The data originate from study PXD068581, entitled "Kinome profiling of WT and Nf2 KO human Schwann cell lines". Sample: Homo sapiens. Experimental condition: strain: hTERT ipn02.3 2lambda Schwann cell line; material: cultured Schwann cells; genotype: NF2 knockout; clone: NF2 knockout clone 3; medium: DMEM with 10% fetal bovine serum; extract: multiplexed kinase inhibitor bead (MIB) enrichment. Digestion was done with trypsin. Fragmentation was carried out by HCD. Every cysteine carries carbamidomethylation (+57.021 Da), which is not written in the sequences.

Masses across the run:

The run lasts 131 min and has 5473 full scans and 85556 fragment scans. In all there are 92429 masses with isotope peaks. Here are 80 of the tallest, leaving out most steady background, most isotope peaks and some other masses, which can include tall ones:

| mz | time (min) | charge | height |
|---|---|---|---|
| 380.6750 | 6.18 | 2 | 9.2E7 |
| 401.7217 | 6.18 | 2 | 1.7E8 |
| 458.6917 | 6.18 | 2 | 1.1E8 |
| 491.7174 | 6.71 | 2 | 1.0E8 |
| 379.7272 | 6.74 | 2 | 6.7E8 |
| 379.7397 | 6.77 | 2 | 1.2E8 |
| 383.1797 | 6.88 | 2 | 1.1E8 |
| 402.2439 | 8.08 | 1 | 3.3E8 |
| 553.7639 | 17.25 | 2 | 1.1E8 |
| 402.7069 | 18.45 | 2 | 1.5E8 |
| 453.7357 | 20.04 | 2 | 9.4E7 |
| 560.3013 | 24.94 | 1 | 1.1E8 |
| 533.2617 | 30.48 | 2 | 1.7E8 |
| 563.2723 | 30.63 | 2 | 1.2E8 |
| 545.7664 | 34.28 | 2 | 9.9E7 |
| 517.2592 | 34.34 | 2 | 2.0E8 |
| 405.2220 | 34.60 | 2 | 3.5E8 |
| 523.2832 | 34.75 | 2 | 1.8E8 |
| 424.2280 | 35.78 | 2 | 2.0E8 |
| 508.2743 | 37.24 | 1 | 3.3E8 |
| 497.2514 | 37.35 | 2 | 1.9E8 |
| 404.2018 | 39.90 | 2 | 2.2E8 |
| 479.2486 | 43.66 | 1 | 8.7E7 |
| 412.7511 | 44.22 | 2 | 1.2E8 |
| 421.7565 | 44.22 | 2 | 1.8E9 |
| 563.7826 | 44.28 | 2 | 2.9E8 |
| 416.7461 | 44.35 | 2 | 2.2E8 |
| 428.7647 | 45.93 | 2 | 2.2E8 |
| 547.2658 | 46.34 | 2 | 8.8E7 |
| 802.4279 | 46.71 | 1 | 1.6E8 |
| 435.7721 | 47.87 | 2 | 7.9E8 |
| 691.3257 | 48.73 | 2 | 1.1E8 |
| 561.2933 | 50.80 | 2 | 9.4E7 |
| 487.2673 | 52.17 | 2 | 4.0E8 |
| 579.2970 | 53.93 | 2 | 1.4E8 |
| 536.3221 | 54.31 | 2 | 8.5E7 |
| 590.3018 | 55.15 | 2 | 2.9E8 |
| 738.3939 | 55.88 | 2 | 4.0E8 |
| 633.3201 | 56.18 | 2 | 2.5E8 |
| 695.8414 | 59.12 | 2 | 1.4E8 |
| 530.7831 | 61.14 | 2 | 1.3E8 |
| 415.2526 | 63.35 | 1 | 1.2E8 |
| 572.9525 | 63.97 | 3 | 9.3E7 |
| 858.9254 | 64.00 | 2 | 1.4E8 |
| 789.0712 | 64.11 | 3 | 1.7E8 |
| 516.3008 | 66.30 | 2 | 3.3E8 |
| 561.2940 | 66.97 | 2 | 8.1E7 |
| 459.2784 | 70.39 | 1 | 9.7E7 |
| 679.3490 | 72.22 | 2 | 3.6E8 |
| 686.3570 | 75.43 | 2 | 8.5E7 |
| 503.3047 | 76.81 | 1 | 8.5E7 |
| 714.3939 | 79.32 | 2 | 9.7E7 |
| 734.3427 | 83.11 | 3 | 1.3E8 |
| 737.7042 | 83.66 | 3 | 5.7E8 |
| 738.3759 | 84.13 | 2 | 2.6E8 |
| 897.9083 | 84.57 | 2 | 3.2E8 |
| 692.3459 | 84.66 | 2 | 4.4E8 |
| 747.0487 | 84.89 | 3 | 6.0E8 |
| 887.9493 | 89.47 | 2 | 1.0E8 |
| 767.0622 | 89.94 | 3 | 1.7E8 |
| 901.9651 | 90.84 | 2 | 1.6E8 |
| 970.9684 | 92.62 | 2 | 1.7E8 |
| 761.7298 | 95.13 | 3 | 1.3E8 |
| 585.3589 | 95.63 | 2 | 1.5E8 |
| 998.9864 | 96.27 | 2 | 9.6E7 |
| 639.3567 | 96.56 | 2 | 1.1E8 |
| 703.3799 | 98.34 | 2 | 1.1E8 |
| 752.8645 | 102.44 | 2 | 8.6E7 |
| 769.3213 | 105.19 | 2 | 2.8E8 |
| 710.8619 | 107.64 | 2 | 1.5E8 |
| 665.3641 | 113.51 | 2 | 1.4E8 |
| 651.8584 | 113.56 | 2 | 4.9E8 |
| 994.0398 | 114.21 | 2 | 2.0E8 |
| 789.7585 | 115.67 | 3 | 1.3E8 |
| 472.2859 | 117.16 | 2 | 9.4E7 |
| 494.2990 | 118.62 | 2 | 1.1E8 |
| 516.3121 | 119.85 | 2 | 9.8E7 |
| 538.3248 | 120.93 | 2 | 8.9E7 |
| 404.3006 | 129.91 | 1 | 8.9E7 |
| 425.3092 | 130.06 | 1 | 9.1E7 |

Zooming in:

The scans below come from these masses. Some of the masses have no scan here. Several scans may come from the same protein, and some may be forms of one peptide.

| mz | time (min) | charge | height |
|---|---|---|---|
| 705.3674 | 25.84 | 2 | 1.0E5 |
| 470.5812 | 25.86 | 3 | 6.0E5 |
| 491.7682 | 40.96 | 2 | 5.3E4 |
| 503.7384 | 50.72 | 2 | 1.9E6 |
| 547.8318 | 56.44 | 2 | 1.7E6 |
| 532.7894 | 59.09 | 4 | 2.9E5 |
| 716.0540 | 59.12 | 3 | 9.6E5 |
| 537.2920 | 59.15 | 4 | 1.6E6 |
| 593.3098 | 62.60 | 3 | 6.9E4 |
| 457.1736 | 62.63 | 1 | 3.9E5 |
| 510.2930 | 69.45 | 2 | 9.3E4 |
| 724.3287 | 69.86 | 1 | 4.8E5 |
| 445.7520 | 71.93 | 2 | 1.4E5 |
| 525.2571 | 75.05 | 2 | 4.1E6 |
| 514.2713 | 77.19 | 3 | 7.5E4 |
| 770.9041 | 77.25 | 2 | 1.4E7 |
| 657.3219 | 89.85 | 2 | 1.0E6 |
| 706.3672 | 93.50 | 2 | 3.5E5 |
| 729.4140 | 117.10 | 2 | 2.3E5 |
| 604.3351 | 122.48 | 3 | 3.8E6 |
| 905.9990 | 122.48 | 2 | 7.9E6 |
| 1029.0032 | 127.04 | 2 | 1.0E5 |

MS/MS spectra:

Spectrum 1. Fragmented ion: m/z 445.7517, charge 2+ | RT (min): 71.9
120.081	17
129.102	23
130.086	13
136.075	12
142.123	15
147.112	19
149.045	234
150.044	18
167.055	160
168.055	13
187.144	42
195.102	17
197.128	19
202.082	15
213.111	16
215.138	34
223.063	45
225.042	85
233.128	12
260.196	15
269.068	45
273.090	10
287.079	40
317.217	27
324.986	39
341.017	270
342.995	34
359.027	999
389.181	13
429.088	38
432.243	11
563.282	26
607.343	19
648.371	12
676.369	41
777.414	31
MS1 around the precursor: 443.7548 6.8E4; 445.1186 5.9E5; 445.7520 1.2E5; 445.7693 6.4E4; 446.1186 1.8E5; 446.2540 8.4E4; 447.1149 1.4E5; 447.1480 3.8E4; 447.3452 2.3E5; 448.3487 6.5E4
Candidates:
#1 LTLMDGLK (0.90)
Peak annotations:
129.10	y1-H2O
130.09	y1-NH3
147.11	y1
187.14	a2
197.13	b2-H2O
215.14	b2
260.20	y2
317.22	y3
432.24	y4
563.28	y5
676.37	y6
777.41	y7

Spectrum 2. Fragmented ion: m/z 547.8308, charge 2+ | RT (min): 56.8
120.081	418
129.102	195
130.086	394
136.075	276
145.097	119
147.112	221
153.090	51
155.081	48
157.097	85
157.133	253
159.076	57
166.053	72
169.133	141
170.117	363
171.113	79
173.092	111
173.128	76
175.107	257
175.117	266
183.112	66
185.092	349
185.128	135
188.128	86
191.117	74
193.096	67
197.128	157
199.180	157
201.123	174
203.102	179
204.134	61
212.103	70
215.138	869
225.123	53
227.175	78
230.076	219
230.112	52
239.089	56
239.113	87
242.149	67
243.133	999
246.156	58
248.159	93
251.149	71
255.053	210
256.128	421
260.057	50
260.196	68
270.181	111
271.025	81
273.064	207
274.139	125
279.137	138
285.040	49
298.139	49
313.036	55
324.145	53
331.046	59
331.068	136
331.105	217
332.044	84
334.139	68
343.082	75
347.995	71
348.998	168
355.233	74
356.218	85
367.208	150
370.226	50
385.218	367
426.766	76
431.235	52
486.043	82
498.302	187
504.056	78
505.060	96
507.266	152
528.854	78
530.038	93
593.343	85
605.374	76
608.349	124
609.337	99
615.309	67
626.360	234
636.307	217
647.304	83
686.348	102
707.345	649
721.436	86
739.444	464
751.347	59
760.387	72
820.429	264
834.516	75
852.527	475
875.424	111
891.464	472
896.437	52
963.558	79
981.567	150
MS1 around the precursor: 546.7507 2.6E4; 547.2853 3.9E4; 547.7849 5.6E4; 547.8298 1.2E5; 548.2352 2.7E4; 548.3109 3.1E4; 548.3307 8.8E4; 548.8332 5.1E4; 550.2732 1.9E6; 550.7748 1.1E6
Candidates:
#1 LEILQIHTK (0.99)
Peak annotations:
129.10	y1-H2O
130.09	y1-NH3
147.11	y1
215.14	a2
225.12	b2-H2O
243.13	b2
248.16	y2
355.23	int. ILQ
356.22	b3
367.21	y3-H2O
370.23	y6++
385.22	y3
426.77	y7++
498.30	y4
608.35	y5-H2O
609.34	y5-NH3
626.36	y5
721.44	y6-H2O
739.44	y6
834.52	y7-H2O
852.53	y7
963.56	y8-H2O
981.57	y8

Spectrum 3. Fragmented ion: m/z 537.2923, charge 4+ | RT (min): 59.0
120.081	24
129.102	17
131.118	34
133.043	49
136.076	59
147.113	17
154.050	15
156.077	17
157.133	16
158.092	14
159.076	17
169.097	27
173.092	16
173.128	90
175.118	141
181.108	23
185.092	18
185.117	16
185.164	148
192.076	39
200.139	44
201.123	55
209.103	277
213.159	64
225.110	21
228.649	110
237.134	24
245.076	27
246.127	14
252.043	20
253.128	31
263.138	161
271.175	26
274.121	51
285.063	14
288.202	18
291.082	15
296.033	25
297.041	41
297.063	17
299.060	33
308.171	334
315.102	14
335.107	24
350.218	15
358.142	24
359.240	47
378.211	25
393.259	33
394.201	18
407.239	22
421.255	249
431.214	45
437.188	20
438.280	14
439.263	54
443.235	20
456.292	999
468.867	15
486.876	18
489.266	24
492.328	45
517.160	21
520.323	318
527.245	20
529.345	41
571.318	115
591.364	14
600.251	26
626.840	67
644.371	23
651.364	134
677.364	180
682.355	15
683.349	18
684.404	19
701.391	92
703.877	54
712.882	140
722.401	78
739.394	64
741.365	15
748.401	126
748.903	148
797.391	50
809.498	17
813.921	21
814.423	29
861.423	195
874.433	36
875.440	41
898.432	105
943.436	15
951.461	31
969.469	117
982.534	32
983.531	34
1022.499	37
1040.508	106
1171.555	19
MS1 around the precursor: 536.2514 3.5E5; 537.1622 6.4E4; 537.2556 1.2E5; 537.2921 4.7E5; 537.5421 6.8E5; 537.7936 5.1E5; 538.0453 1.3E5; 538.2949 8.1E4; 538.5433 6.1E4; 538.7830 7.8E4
Candidates:
#1 AHVIVMAATNRPNSIDPALR (0.99)
Peak annotations:
158.09	y1-NH3
169.10	int. PA
173.09	int. AT
173.13	int. SI-CO
175.12	y1
181.11	a2
201.12	int. SI
209.10	b2
228.65	y4++
237.13	int. HV
271.18	y2-NH3
274.12	int. MAA
288.20	y2
308.17	b3
350.22	int. HVI
359.24	y3
393.26	a4
421.26	b4
438.28	y4-H2O
439.26	y4-NH3
443.24	int. ATNR
456.29	y4
492.33	a5
520.32	b5
527.25	int. PNSID
571.32	y5
626.84	y11++
651.36	b6
677.36	y12++
684.40	y6
703.88	y13-H2O++
712.88	y13++
722.40	b7
739.39	y14-H2O++
748.40	y14++
748.90	y14++ iso1
813.92	y15++
814.42	y15++ iso1
982.53	y9
983.53	y9 iso1
Likely also present: VLCGDAGLLR, 2+, precursor 537.29. Ions: b2 213.16, y5 529.35, y6 644.37, y7 701.39, y8 861.42

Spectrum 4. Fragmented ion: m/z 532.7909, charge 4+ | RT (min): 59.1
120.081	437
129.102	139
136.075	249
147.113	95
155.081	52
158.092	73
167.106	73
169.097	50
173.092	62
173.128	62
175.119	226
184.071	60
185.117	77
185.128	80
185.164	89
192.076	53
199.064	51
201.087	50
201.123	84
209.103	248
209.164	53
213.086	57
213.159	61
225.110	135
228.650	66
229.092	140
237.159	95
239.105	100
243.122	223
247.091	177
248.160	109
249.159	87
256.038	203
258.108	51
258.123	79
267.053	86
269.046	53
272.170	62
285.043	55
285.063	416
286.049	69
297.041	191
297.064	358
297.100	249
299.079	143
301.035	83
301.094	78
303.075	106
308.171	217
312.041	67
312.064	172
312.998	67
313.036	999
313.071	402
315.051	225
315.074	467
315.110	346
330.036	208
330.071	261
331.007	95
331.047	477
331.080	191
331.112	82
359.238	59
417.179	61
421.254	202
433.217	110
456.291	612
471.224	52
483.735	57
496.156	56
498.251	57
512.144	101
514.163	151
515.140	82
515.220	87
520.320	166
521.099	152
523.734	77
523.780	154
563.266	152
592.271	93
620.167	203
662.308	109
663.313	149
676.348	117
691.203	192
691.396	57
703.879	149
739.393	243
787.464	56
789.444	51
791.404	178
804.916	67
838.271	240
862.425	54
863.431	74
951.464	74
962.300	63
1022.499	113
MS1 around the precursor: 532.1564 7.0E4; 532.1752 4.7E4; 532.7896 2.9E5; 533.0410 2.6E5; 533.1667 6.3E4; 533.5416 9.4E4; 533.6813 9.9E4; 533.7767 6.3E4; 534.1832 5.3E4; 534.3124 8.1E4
Candidates:
#1 AHVIVMAATNRPNSID(-h2o)PALR (0.15)
#2 AHVIVMAATNRPNS(-h2o)IDPALR (0.10)
#3 AHVIVMAAT(-h2o)NRPNSIDPALR (0.10)
Peak annotations for the first candidate:
158.09	y1-NH3
175.12	y1
209.10	b2
228.65	y4++
308.17	b3
359.24	y3
421.25	b4
456.29	y4
520.32	b5
703.88	y13++
739.39	y14++
804.92	y15++

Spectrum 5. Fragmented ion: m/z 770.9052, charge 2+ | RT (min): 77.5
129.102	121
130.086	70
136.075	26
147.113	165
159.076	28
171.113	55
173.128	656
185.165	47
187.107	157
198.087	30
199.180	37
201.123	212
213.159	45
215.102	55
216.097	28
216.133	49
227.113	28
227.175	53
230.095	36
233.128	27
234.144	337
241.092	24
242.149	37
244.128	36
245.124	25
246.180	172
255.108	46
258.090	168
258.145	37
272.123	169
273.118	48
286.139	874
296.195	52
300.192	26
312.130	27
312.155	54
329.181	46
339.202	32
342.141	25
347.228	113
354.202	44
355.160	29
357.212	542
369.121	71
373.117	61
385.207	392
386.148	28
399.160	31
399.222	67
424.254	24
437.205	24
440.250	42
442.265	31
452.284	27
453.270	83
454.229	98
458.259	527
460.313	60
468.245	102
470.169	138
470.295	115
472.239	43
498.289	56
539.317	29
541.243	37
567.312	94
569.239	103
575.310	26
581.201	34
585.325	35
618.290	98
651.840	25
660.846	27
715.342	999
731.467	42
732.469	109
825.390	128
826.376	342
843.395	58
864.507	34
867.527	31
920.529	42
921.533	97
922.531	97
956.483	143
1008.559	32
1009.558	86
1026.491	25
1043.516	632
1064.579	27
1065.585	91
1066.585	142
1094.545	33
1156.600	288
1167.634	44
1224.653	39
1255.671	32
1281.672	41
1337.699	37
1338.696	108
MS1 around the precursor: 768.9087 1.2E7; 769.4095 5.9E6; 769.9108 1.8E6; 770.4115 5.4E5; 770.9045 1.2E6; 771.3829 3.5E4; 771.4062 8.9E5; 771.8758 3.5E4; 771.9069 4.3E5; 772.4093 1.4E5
Candidates:
#1 LGDVISIQPCPDVK (0.99)
Peak annotations:
129.10	y1-H2O
130.09	y1-NH3
147.11	y1
171.11	b2
173.13	int. IS-CO
185.17	int. VI-CO
187.11	int. DV-CO
201.12	int. IS
213.16	int. VI
215.10	int. DV
230.10	int. PC-CO
242.15	int. IQ
246.18	y2
258.09	int. PC
258.15	a3
272.12	int. GDV
286.14	b3
300.19	int. VIS
312.16	int. PDV
329.18	int. SIQ
339.20	int. IQP
357.21	a4
373.12	int. CPD
385.21	b4
386.15	int. QPC
440.25	y4-H2O
442.27	int. ISIQ
458.26	y4
470.17	int. PCPD
470.30	a5
498.29	b5
567.31	b6-H2O
569.24	int. PCPDV
585.33	b6
618.29	y5
715.34	y6
825.39	y7-H2O
826.38	y7-NH3
843.40	y7
956.48	y8
1026.49	y9-NH3
1043.52	y9
1156.60	y10
1255.67	y11

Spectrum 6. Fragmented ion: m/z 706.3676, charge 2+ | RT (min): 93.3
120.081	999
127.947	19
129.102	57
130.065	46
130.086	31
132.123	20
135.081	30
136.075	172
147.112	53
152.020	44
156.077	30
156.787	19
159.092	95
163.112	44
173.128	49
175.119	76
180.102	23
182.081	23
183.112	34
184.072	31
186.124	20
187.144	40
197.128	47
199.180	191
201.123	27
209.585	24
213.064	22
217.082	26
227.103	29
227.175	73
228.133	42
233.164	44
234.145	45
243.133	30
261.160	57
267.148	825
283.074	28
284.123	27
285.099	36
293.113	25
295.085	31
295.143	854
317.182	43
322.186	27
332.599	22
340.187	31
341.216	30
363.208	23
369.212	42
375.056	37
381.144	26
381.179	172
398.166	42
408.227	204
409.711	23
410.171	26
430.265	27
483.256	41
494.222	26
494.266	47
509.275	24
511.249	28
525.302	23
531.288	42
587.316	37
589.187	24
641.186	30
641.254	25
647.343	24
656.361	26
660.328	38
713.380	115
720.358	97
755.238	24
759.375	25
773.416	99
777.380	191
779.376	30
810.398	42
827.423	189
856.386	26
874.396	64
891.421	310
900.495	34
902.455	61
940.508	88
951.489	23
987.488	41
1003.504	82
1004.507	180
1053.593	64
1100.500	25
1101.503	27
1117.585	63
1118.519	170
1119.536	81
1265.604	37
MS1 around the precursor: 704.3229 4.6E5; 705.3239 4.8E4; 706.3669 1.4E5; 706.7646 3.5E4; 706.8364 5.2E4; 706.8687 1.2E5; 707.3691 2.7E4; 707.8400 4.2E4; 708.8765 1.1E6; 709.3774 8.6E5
Candidates:
#1 FFLINGPEIM(ox)SK (0.99)
Peak annotations:
120.08	imm(F)
129.10	y1-H2O
130.09	y1-NH3
147.11	y1
199.18	int. LI-CO
227.10	int. PE
227.18	int. LI
228.13	int. IN
233.16	int. FL-CO
234.15	y2
243.13	int. EI
261.16	int. FL
267.15	a2
284.12	int. GPE
295.14	b2
317.18	y3-CH4SO
340.19	int. PEI
341.22	int. LIN
381.18	y3
398.17	int. NGPE
408.23	b3
430.27	y4-CH4SO
494.27	y4
656.36	y6-CH4SO
713.38	y7-CH4SO
720.36	y6
759.38	y7-H2O
777.38	y7
827.42	y8-CH4SO
874.40	y8-NH3
891.42	y8
940.51	y9-CH4SO
987.49	y9-NH3
1004.51	y9
1053.59	y10-CH4SO
1117.59	y10

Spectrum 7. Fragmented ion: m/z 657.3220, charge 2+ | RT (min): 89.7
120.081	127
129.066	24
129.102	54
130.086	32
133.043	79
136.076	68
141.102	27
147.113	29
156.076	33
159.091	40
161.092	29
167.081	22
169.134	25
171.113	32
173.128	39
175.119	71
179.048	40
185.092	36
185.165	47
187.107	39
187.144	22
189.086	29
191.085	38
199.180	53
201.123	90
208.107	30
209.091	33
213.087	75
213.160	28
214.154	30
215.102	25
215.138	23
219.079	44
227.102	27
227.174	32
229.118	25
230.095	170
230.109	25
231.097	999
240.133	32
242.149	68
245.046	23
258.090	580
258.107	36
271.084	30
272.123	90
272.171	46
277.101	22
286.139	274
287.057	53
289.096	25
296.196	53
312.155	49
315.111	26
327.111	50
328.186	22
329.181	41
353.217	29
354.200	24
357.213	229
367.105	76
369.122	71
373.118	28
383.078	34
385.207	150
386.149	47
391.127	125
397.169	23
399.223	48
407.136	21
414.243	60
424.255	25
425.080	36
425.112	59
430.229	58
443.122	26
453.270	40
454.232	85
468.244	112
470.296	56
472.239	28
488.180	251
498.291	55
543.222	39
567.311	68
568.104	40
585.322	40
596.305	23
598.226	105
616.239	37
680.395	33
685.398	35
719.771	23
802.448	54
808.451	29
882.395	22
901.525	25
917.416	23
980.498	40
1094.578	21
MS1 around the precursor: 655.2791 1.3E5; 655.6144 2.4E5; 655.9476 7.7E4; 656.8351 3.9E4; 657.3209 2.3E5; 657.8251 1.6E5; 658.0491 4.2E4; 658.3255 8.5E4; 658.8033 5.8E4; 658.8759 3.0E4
Relative to scan 5, the neutral mass is about 227.17 Da lighter. Recurring here: that scan's b2, b3, b4, b5 and b6. Moved by the same mass: that scan's y4 to 231.10 (y2 here), y5 to 391.13 (y3 here), y6 to 488.18 (y4 here), y7 to 616.24 (y5 here).
Candidates:
#1 LGDVISIQPCPD (0.99)
Peak annotations:
133.04	imm(C(cam))
171.11	b2
213.09	y2-H2O
231.10	y2
272.12	int. GDV
286.14	b3
328.19	int. DVI
329.18	int. SIQ
357.21	a4
373.12	y3-H2O
385.21	b4
386.15	int. QPC
391.13	y3
470.30	a5
488.18	y4
498.29	b5
567.31	b6-H2O
585.32	b6
598.23	y5-H2O
616.24	y5
680.40	b7-H2O
808.45	b8-H2O

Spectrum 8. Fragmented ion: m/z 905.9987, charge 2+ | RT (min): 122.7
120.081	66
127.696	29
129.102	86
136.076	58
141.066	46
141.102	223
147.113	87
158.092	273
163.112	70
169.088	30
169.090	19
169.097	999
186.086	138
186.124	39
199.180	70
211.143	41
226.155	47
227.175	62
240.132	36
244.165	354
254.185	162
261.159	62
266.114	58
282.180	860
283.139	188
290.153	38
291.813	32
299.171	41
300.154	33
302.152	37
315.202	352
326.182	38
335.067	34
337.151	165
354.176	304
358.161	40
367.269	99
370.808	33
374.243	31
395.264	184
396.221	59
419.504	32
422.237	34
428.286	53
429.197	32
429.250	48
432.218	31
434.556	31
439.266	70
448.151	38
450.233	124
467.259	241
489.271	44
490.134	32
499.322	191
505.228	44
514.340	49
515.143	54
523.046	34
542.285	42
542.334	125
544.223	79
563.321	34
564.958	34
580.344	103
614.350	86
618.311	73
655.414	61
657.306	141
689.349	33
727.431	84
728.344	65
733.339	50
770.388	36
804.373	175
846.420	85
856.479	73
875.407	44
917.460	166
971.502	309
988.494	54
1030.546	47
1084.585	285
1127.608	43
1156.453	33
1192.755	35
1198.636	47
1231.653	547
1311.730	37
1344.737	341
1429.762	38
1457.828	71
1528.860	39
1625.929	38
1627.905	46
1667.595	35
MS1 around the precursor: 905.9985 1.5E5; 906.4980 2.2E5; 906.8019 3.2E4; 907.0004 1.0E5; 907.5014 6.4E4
Candidates:
#1 NAPAIIFIDELDAIAPK (0.99)
Peak annotations:
120.08	imm(F)
129.10	y1-H2O
141.10	int. AP-CO
147.11	y1
158.09	a2
169.10	int. AP
186.09	b2
199.18	int. II-CO
226.16	y2-H2O
227.18	int. II
240.13	int. APA
244.17	y2
261.16	int. IF
266.11	b3-NH3
282.18	int. PAI
283.14	b3
300.15	int. LDA
315.20	y3
326.18	a4
337.15	b4-NH3
354.18	b4
358.16	int. IDE
374.24	int. IIF
395.26	int. PAII
428.29	y4
429.20	int. ELDA
439.27	a5
450.23	b5-NH3
467.26	b5
489.27	int. IFID
499.32	y5
505.23	int. FIDE
542.33	int. PAIIF
563.32	b6-NH3
580.34	b6
614.35	y6
655.41	int. PAIIFI
727.43	y7
856.48	y8
971.50	y9
1231.65	y11
1344.74	y12
1457.83	y13
1528.86	y14

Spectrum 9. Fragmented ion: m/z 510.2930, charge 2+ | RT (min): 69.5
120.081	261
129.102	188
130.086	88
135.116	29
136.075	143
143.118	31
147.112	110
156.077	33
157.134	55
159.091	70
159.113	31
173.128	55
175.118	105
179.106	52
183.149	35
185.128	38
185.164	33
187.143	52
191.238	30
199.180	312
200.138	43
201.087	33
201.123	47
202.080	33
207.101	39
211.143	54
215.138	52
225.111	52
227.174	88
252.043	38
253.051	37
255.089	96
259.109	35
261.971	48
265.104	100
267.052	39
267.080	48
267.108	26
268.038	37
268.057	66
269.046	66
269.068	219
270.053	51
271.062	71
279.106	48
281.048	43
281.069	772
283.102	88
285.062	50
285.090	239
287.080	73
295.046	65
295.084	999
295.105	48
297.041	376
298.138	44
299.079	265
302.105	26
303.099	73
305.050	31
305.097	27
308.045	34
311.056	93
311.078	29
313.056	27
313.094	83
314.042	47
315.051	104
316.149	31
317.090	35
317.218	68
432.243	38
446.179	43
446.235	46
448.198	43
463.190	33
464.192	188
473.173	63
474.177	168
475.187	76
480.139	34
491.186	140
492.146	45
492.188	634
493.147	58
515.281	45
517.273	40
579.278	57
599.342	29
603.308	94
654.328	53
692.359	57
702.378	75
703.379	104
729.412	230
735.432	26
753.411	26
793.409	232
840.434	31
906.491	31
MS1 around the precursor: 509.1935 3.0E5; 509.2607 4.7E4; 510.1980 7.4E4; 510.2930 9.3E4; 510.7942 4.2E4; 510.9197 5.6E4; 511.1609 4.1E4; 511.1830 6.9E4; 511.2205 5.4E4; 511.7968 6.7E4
Compared with scan 1, this peptide measures about 129.08 Da heavier. The peaks in common include that scan's y1, y3 and y4. Moved by the same mass: that scan's y5 to 692.36 (y6 here), y7 to 906.49 (y8 here).
Candidates:
#1 LLTLM(ox)DGLK (0.90)
Peak annotations:
129.10	y1-H2O
130.09	y1-NH3
147.11	y1
199.18	a2
227.17	b2
317.22	y3
432.24	y4
515.28	y5-CH4SO
579.28	y5
692.36	y6
729.41	y7-CH4SO
793.41	y7
906.49	y8

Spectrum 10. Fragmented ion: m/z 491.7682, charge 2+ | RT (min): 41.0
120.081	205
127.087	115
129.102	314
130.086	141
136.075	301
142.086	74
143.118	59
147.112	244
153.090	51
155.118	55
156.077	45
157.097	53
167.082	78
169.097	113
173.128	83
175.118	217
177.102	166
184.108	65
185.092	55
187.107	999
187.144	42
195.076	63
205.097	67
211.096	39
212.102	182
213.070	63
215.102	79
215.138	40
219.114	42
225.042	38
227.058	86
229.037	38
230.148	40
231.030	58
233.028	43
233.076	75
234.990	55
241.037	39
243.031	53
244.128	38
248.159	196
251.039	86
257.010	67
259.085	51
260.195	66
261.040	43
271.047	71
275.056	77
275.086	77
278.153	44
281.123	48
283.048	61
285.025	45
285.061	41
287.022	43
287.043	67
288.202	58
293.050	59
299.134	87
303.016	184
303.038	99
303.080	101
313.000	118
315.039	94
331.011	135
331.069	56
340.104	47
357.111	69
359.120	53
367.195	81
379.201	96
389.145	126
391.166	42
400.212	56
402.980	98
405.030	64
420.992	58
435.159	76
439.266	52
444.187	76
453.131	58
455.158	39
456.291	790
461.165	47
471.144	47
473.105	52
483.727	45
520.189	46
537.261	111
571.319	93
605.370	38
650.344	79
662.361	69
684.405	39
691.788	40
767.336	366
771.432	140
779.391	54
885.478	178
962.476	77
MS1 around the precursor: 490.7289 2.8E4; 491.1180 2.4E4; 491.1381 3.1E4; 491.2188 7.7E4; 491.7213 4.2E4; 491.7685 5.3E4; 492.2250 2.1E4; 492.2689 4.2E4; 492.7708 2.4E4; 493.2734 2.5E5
Against scan 3, this peptide measures about 1163.62 Da lighter. The peaks in common include scan 3's y1, y2, y4, y5 and y6.
Candidates:
#1 PNSIDPALR (0.99)
Peak annotations:
175.12	y1
184.11	a2
195.08	b2-NH3
212.10	b2
281.12	b3-H2O
288.20	y2
299.13	b3
439.27	y4-NH3
456.29	y4
571.32	y5
684.41	y6
771.43	y7
885.48	y8

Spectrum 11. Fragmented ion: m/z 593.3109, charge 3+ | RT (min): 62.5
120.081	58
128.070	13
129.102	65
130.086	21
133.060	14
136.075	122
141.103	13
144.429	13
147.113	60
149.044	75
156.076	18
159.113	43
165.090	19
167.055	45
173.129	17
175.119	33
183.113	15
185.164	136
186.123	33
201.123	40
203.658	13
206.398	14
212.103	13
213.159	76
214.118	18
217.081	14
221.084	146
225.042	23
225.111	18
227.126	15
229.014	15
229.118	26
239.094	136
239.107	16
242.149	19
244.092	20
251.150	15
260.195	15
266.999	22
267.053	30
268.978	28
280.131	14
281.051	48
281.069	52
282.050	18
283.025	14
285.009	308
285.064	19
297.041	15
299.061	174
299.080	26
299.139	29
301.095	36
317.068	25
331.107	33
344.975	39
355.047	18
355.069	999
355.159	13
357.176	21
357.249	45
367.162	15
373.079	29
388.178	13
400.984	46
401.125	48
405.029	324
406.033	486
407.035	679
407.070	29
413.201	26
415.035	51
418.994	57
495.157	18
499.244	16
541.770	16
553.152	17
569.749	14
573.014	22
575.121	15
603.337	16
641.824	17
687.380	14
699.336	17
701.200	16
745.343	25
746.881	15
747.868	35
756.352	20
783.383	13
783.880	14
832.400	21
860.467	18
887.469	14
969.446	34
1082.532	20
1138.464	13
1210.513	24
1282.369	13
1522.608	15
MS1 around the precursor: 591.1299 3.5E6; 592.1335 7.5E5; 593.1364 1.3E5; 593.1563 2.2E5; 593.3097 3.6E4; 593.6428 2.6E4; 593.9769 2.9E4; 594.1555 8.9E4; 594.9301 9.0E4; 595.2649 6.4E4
Candidates:
#1 IVAPDTVIHCEGEPIK (0.90)
Peak annotations:
129.10	y1-H2O
130.09	y1-NH3
147.11	y1
185.16	a2
213.16	b2
260.20	y2
357.25	y3
541.77	y9++
641.82	y11++
699.34	y12++
747.87	y13++
783.38	y14++
783.88	y14++ iso1
832.40	y7
969.45	y8
1082.53	y9

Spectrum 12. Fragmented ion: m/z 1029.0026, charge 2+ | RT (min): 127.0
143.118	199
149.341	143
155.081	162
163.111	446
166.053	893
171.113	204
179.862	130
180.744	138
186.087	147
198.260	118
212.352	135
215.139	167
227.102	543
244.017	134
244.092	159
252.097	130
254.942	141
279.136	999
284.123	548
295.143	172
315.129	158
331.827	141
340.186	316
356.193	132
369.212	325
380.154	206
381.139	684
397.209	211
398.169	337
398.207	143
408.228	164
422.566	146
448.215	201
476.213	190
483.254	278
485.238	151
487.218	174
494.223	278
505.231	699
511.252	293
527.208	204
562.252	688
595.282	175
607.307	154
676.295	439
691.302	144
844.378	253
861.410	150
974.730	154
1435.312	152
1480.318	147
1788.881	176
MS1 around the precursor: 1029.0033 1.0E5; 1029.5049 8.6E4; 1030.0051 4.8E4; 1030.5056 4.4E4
Candidates:
#1 AVANETGAFFFLINGPEIM(ox) (0.99)
Peak annotations:
143.12	a2
166.05	y1
171.11	b2
215.14	y2-CH4SO
279.14	y2
284.12	int. GPE
315.13	int. ANE
340.19	int. PEI
356.19	b4
397.21	int. GPEI
398.17	int. NGPE
408.23	int. FFL
485.24	b5
487.22	y4-H2O
505.23	y4
562.25	y5
676.30	y6
844.38	b9-NH3
861.41	b9

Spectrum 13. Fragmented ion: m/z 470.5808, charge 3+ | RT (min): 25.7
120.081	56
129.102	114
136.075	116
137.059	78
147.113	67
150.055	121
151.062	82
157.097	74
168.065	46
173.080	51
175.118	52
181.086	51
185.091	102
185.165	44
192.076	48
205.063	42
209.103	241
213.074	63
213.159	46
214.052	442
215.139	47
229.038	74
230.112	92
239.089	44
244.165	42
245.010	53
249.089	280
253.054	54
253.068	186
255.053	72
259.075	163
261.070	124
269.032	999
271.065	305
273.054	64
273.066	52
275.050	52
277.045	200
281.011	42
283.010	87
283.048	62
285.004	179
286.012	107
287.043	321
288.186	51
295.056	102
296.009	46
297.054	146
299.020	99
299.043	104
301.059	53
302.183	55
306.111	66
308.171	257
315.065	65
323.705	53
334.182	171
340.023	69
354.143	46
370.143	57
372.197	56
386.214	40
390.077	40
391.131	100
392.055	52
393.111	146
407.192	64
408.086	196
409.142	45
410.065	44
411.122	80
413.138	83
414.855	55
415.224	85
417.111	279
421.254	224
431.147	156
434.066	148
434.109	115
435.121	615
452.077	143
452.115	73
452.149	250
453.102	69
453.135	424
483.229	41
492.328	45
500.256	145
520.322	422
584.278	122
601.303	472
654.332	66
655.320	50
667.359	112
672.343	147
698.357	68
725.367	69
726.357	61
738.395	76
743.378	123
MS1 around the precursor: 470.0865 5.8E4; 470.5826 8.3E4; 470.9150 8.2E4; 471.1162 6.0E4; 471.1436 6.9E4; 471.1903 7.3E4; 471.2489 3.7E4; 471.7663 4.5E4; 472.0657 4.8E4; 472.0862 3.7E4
Compared with scan 3, this peptide measures about 736.42 Da lighter. Shared peaks include that scan's b2, b3, b4 and b5.
Candidates:
#1 AHVIVM(ox)AATNRPN (0.99)
Peak annotations:
209.10	b2
230.11	y2
308.17	b3
334.18	b6++
372.20	int. TNR
386.21	y3
421.25	b4
483.23	y4-NH3
492.33	a5
500.26	y4
520.32	b5
584.28	y5-NH3
601.30	y5
654.33	y6-H2O
655.32	y6-NH3
667.36	b6
672.34	y6
725.37	y7-H2O
726.36	y7-NH3
738.40	b7
743.38	y7

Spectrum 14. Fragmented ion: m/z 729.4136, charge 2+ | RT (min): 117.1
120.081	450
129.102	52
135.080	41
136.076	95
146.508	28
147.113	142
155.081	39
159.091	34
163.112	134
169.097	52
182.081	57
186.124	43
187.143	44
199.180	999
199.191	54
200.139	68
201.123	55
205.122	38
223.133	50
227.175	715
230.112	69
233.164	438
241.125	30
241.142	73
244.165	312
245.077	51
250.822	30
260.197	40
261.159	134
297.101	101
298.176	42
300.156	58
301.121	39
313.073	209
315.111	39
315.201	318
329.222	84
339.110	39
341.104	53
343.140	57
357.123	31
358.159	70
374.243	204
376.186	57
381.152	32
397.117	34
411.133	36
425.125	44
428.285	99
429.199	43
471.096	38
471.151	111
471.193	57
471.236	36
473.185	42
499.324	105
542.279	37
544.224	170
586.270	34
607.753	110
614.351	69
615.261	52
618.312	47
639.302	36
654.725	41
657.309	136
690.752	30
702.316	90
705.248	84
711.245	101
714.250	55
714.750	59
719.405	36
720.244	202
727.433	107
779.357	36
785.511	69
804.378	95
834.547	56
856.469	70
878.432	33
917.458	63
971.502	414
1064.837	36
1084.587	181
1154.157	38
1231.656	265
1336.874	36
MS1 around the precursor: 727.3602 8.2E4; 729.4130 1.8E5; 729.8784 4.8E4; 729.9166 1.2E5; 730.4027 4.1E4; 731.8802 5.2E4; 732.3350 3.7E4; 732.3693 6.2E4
Compared with scan 8, this peptide measures about 353.17 Da lighter. Recurring here: that scan's y3, y4, y5, y6, y7, y8, y9 and y11. Shifted by that mass: that scan's b6 to 227.18 (b2 here).
Candidates:
#1 IIFIDELDAIAPK (0.99)
Peak annotations:
120.08	imm(F)
129.10	y1-H2O
147.11	y1
169.10	int. AP
199.18	a2
227.18	b2
233.16	int. IF-CO
244.17	y2
245.08	int. DE
261.16	int. IF
298.18	y3-NH3
300.16	int. LDA
315.20	y3
358.16	int. IDE
374.24	b3
376.19	int. FID
428.29	y4
429.20	int. ELDA
473.19	int. DELD
499.32	y5
614.35	y6
727.43	y7
856.47	y8
971.50	y9
1084.59	y10
1231.66	y11

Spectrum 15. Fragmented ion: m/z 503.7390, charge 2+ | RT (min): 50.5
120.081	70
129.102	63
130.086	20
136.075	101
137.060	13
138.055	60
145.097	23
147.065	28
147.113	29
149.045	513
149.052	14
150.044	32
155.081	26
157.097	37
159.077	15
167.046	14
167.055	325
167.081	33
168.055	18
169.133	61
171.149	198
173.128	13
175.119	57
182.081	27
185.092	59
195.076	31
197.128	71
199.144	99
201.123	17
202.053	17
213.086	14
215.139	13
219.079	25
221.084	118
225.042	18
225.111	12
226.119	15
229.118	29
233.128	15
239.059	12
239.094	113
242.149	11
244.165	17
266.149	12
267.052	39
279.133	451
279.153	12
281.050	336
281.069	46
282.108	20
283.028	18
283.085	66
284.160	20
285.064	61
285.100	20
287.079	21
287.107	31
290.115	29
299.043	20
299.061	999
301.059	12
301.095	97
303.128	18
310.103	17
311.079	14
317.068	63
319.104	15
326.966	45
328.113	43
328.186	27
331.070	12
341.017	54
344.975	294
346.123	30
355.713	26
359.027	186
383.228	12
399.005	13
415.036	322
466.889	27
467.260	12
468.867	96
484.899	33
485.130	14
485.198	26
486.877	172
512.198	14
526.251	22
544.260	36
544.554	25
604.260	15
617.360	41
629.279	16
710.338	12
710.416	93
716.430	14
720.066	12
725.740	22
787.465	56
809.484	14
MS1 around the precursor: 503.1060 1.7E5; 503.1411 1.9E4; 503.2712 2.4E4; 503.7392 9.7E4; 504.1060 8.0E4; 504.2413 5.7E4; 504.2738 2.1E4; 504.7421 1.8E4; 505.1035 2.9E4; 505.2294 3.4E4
Candidates:
#1 VVETDPSPY (0.60)
Peak annotations:
136.08	imm(Y)
171.15	a2
182.08	y1
199.14	b2
279.13	y2
328.19	b3
526.25	b5-H2O
544.26	b5
710.34	b7-H2O

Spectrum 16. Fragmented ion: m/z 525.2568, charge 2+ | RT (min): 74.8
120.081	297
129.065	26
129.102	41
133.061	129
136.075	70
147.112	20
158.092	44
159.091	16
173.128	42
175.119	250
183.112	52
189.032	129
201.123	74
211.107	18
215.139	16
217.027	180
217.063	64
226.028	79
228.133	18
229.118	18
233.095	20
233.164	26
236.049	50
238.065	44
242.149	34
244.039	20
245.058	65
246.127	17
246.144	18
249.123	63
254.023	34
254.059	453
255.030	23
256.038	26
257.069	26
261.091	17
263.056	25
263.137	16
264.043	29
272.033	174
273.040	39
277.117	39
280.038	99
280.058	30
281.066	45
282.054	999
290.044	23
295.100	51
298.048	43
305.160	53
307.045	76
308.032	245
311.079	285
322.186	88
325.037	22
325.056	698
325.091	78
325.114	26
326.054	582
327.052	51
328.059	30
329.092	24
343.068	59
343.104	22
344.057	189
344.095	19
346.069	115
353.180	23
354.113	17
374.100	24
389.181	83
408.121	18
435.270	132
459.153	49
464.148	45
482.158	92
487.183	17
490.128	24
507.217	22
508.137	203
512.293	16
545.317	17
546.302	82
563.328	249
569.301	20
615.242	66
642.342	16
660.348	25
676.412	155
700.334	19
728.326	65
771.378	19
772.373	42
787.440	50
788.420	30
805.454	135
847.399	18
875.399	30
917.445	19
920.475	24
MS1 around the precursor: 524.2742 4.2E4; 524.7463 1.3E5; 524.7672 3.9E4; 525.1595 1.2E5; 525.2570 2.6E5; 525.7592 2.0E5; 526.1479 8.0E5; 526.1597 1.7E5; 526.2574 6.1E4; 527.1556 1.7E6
Candidates:
#1 M(ox)D(-h2o)ELQLFR (0.90)
Peak annotations:
120.08	imm(F)
158.09	y1-NH3
175.12	y1
217.06	a2
245.06	b2
305.16	y2-NH3
322.19	y2
374.10	b3
435.27	y3
487.18	b4
545.32	y4-H2O
546.30	y4-NH3
563.33	y4
615.24	b5
676.41	y5
700.33	a6
728.33	b6
787.44	y6-H2O
788.42	y6-NH3
805.45	y6
847.40	a7
875.40	b7

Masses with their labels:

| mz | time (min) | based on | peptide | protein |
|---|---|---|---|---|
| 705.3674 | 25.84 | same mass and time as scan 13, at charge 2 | AHVIVM(ox)AATNRPN | VCP |
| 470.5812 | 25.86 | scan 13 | AHVIVM(ox)AATNRPN | VCP |
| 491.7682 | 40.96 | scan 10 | PNSIDPALR | VCP |
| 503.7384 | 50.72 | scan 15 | VVETDPSPY (uncertain) | VCP, if the peptide is right |
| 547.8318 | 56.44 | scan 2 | LEILQIHTK | VCP |
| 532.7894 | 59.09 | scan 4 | AHVIVMAATNRPNSID(-h2o)PALR (only a guess) | VCP, if the peptide is right |
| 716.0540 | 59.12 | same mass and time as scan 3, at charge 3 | AHVIVMAATNRPNSIDPALR | VCP |
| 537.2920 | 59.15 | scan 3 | AHVIVMAATNRPNSIDPALR | VCP |
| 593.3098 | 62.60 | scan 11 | IVAPDTVIHCEGEPIK | VCP |
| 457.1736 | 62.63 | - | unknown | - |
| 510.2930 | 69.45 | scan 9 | LLTLM(ox)DGLK | VCP |
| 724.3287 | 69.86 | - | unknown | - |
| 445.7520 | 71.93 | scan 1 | LTLMDGLK | VCP |
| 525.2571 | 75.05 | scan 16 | M(ox)D(-h2o)ELQLFR | VCP |
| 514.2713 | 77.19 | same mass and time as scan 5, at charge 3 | LGDVISIQPCPDVK | VCP |
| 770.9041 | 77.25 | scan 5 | LGDVISIQPCPDVK | VCP |
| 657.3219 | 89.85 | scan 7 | LGDVISIQPCPD | VCP |
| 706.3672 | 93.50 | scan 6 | FFLINGPEIM(ox)SK | VCP |
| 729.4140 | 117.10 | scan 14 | IIFIDELDAIAPK | VCP |
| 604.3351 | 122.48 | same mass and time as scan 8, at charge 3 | NAPAIIFIDELDAIAPK | VCP |
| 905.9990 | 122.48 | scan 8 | NAPAIIFIDELDAIAPK | VCP |
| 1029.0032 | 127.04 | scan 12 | AVANETGAFFFLINGPEIM(ox) | VCP |

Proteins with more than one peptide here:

- Scans 1, 2, 3, 5, 6, 7, 8, 9, 10, 11, 12, 13, 14 and 16: 14 peptides of Transitional endoplasmic reticulum ATPase (VCP, P55072). These scans cover residues 46-53, 96-109, 175-190, 257-277, 296-312, 328-336, 339-358 and 378-386 of its 806 residues. Scans 4 and 15 may belong here too.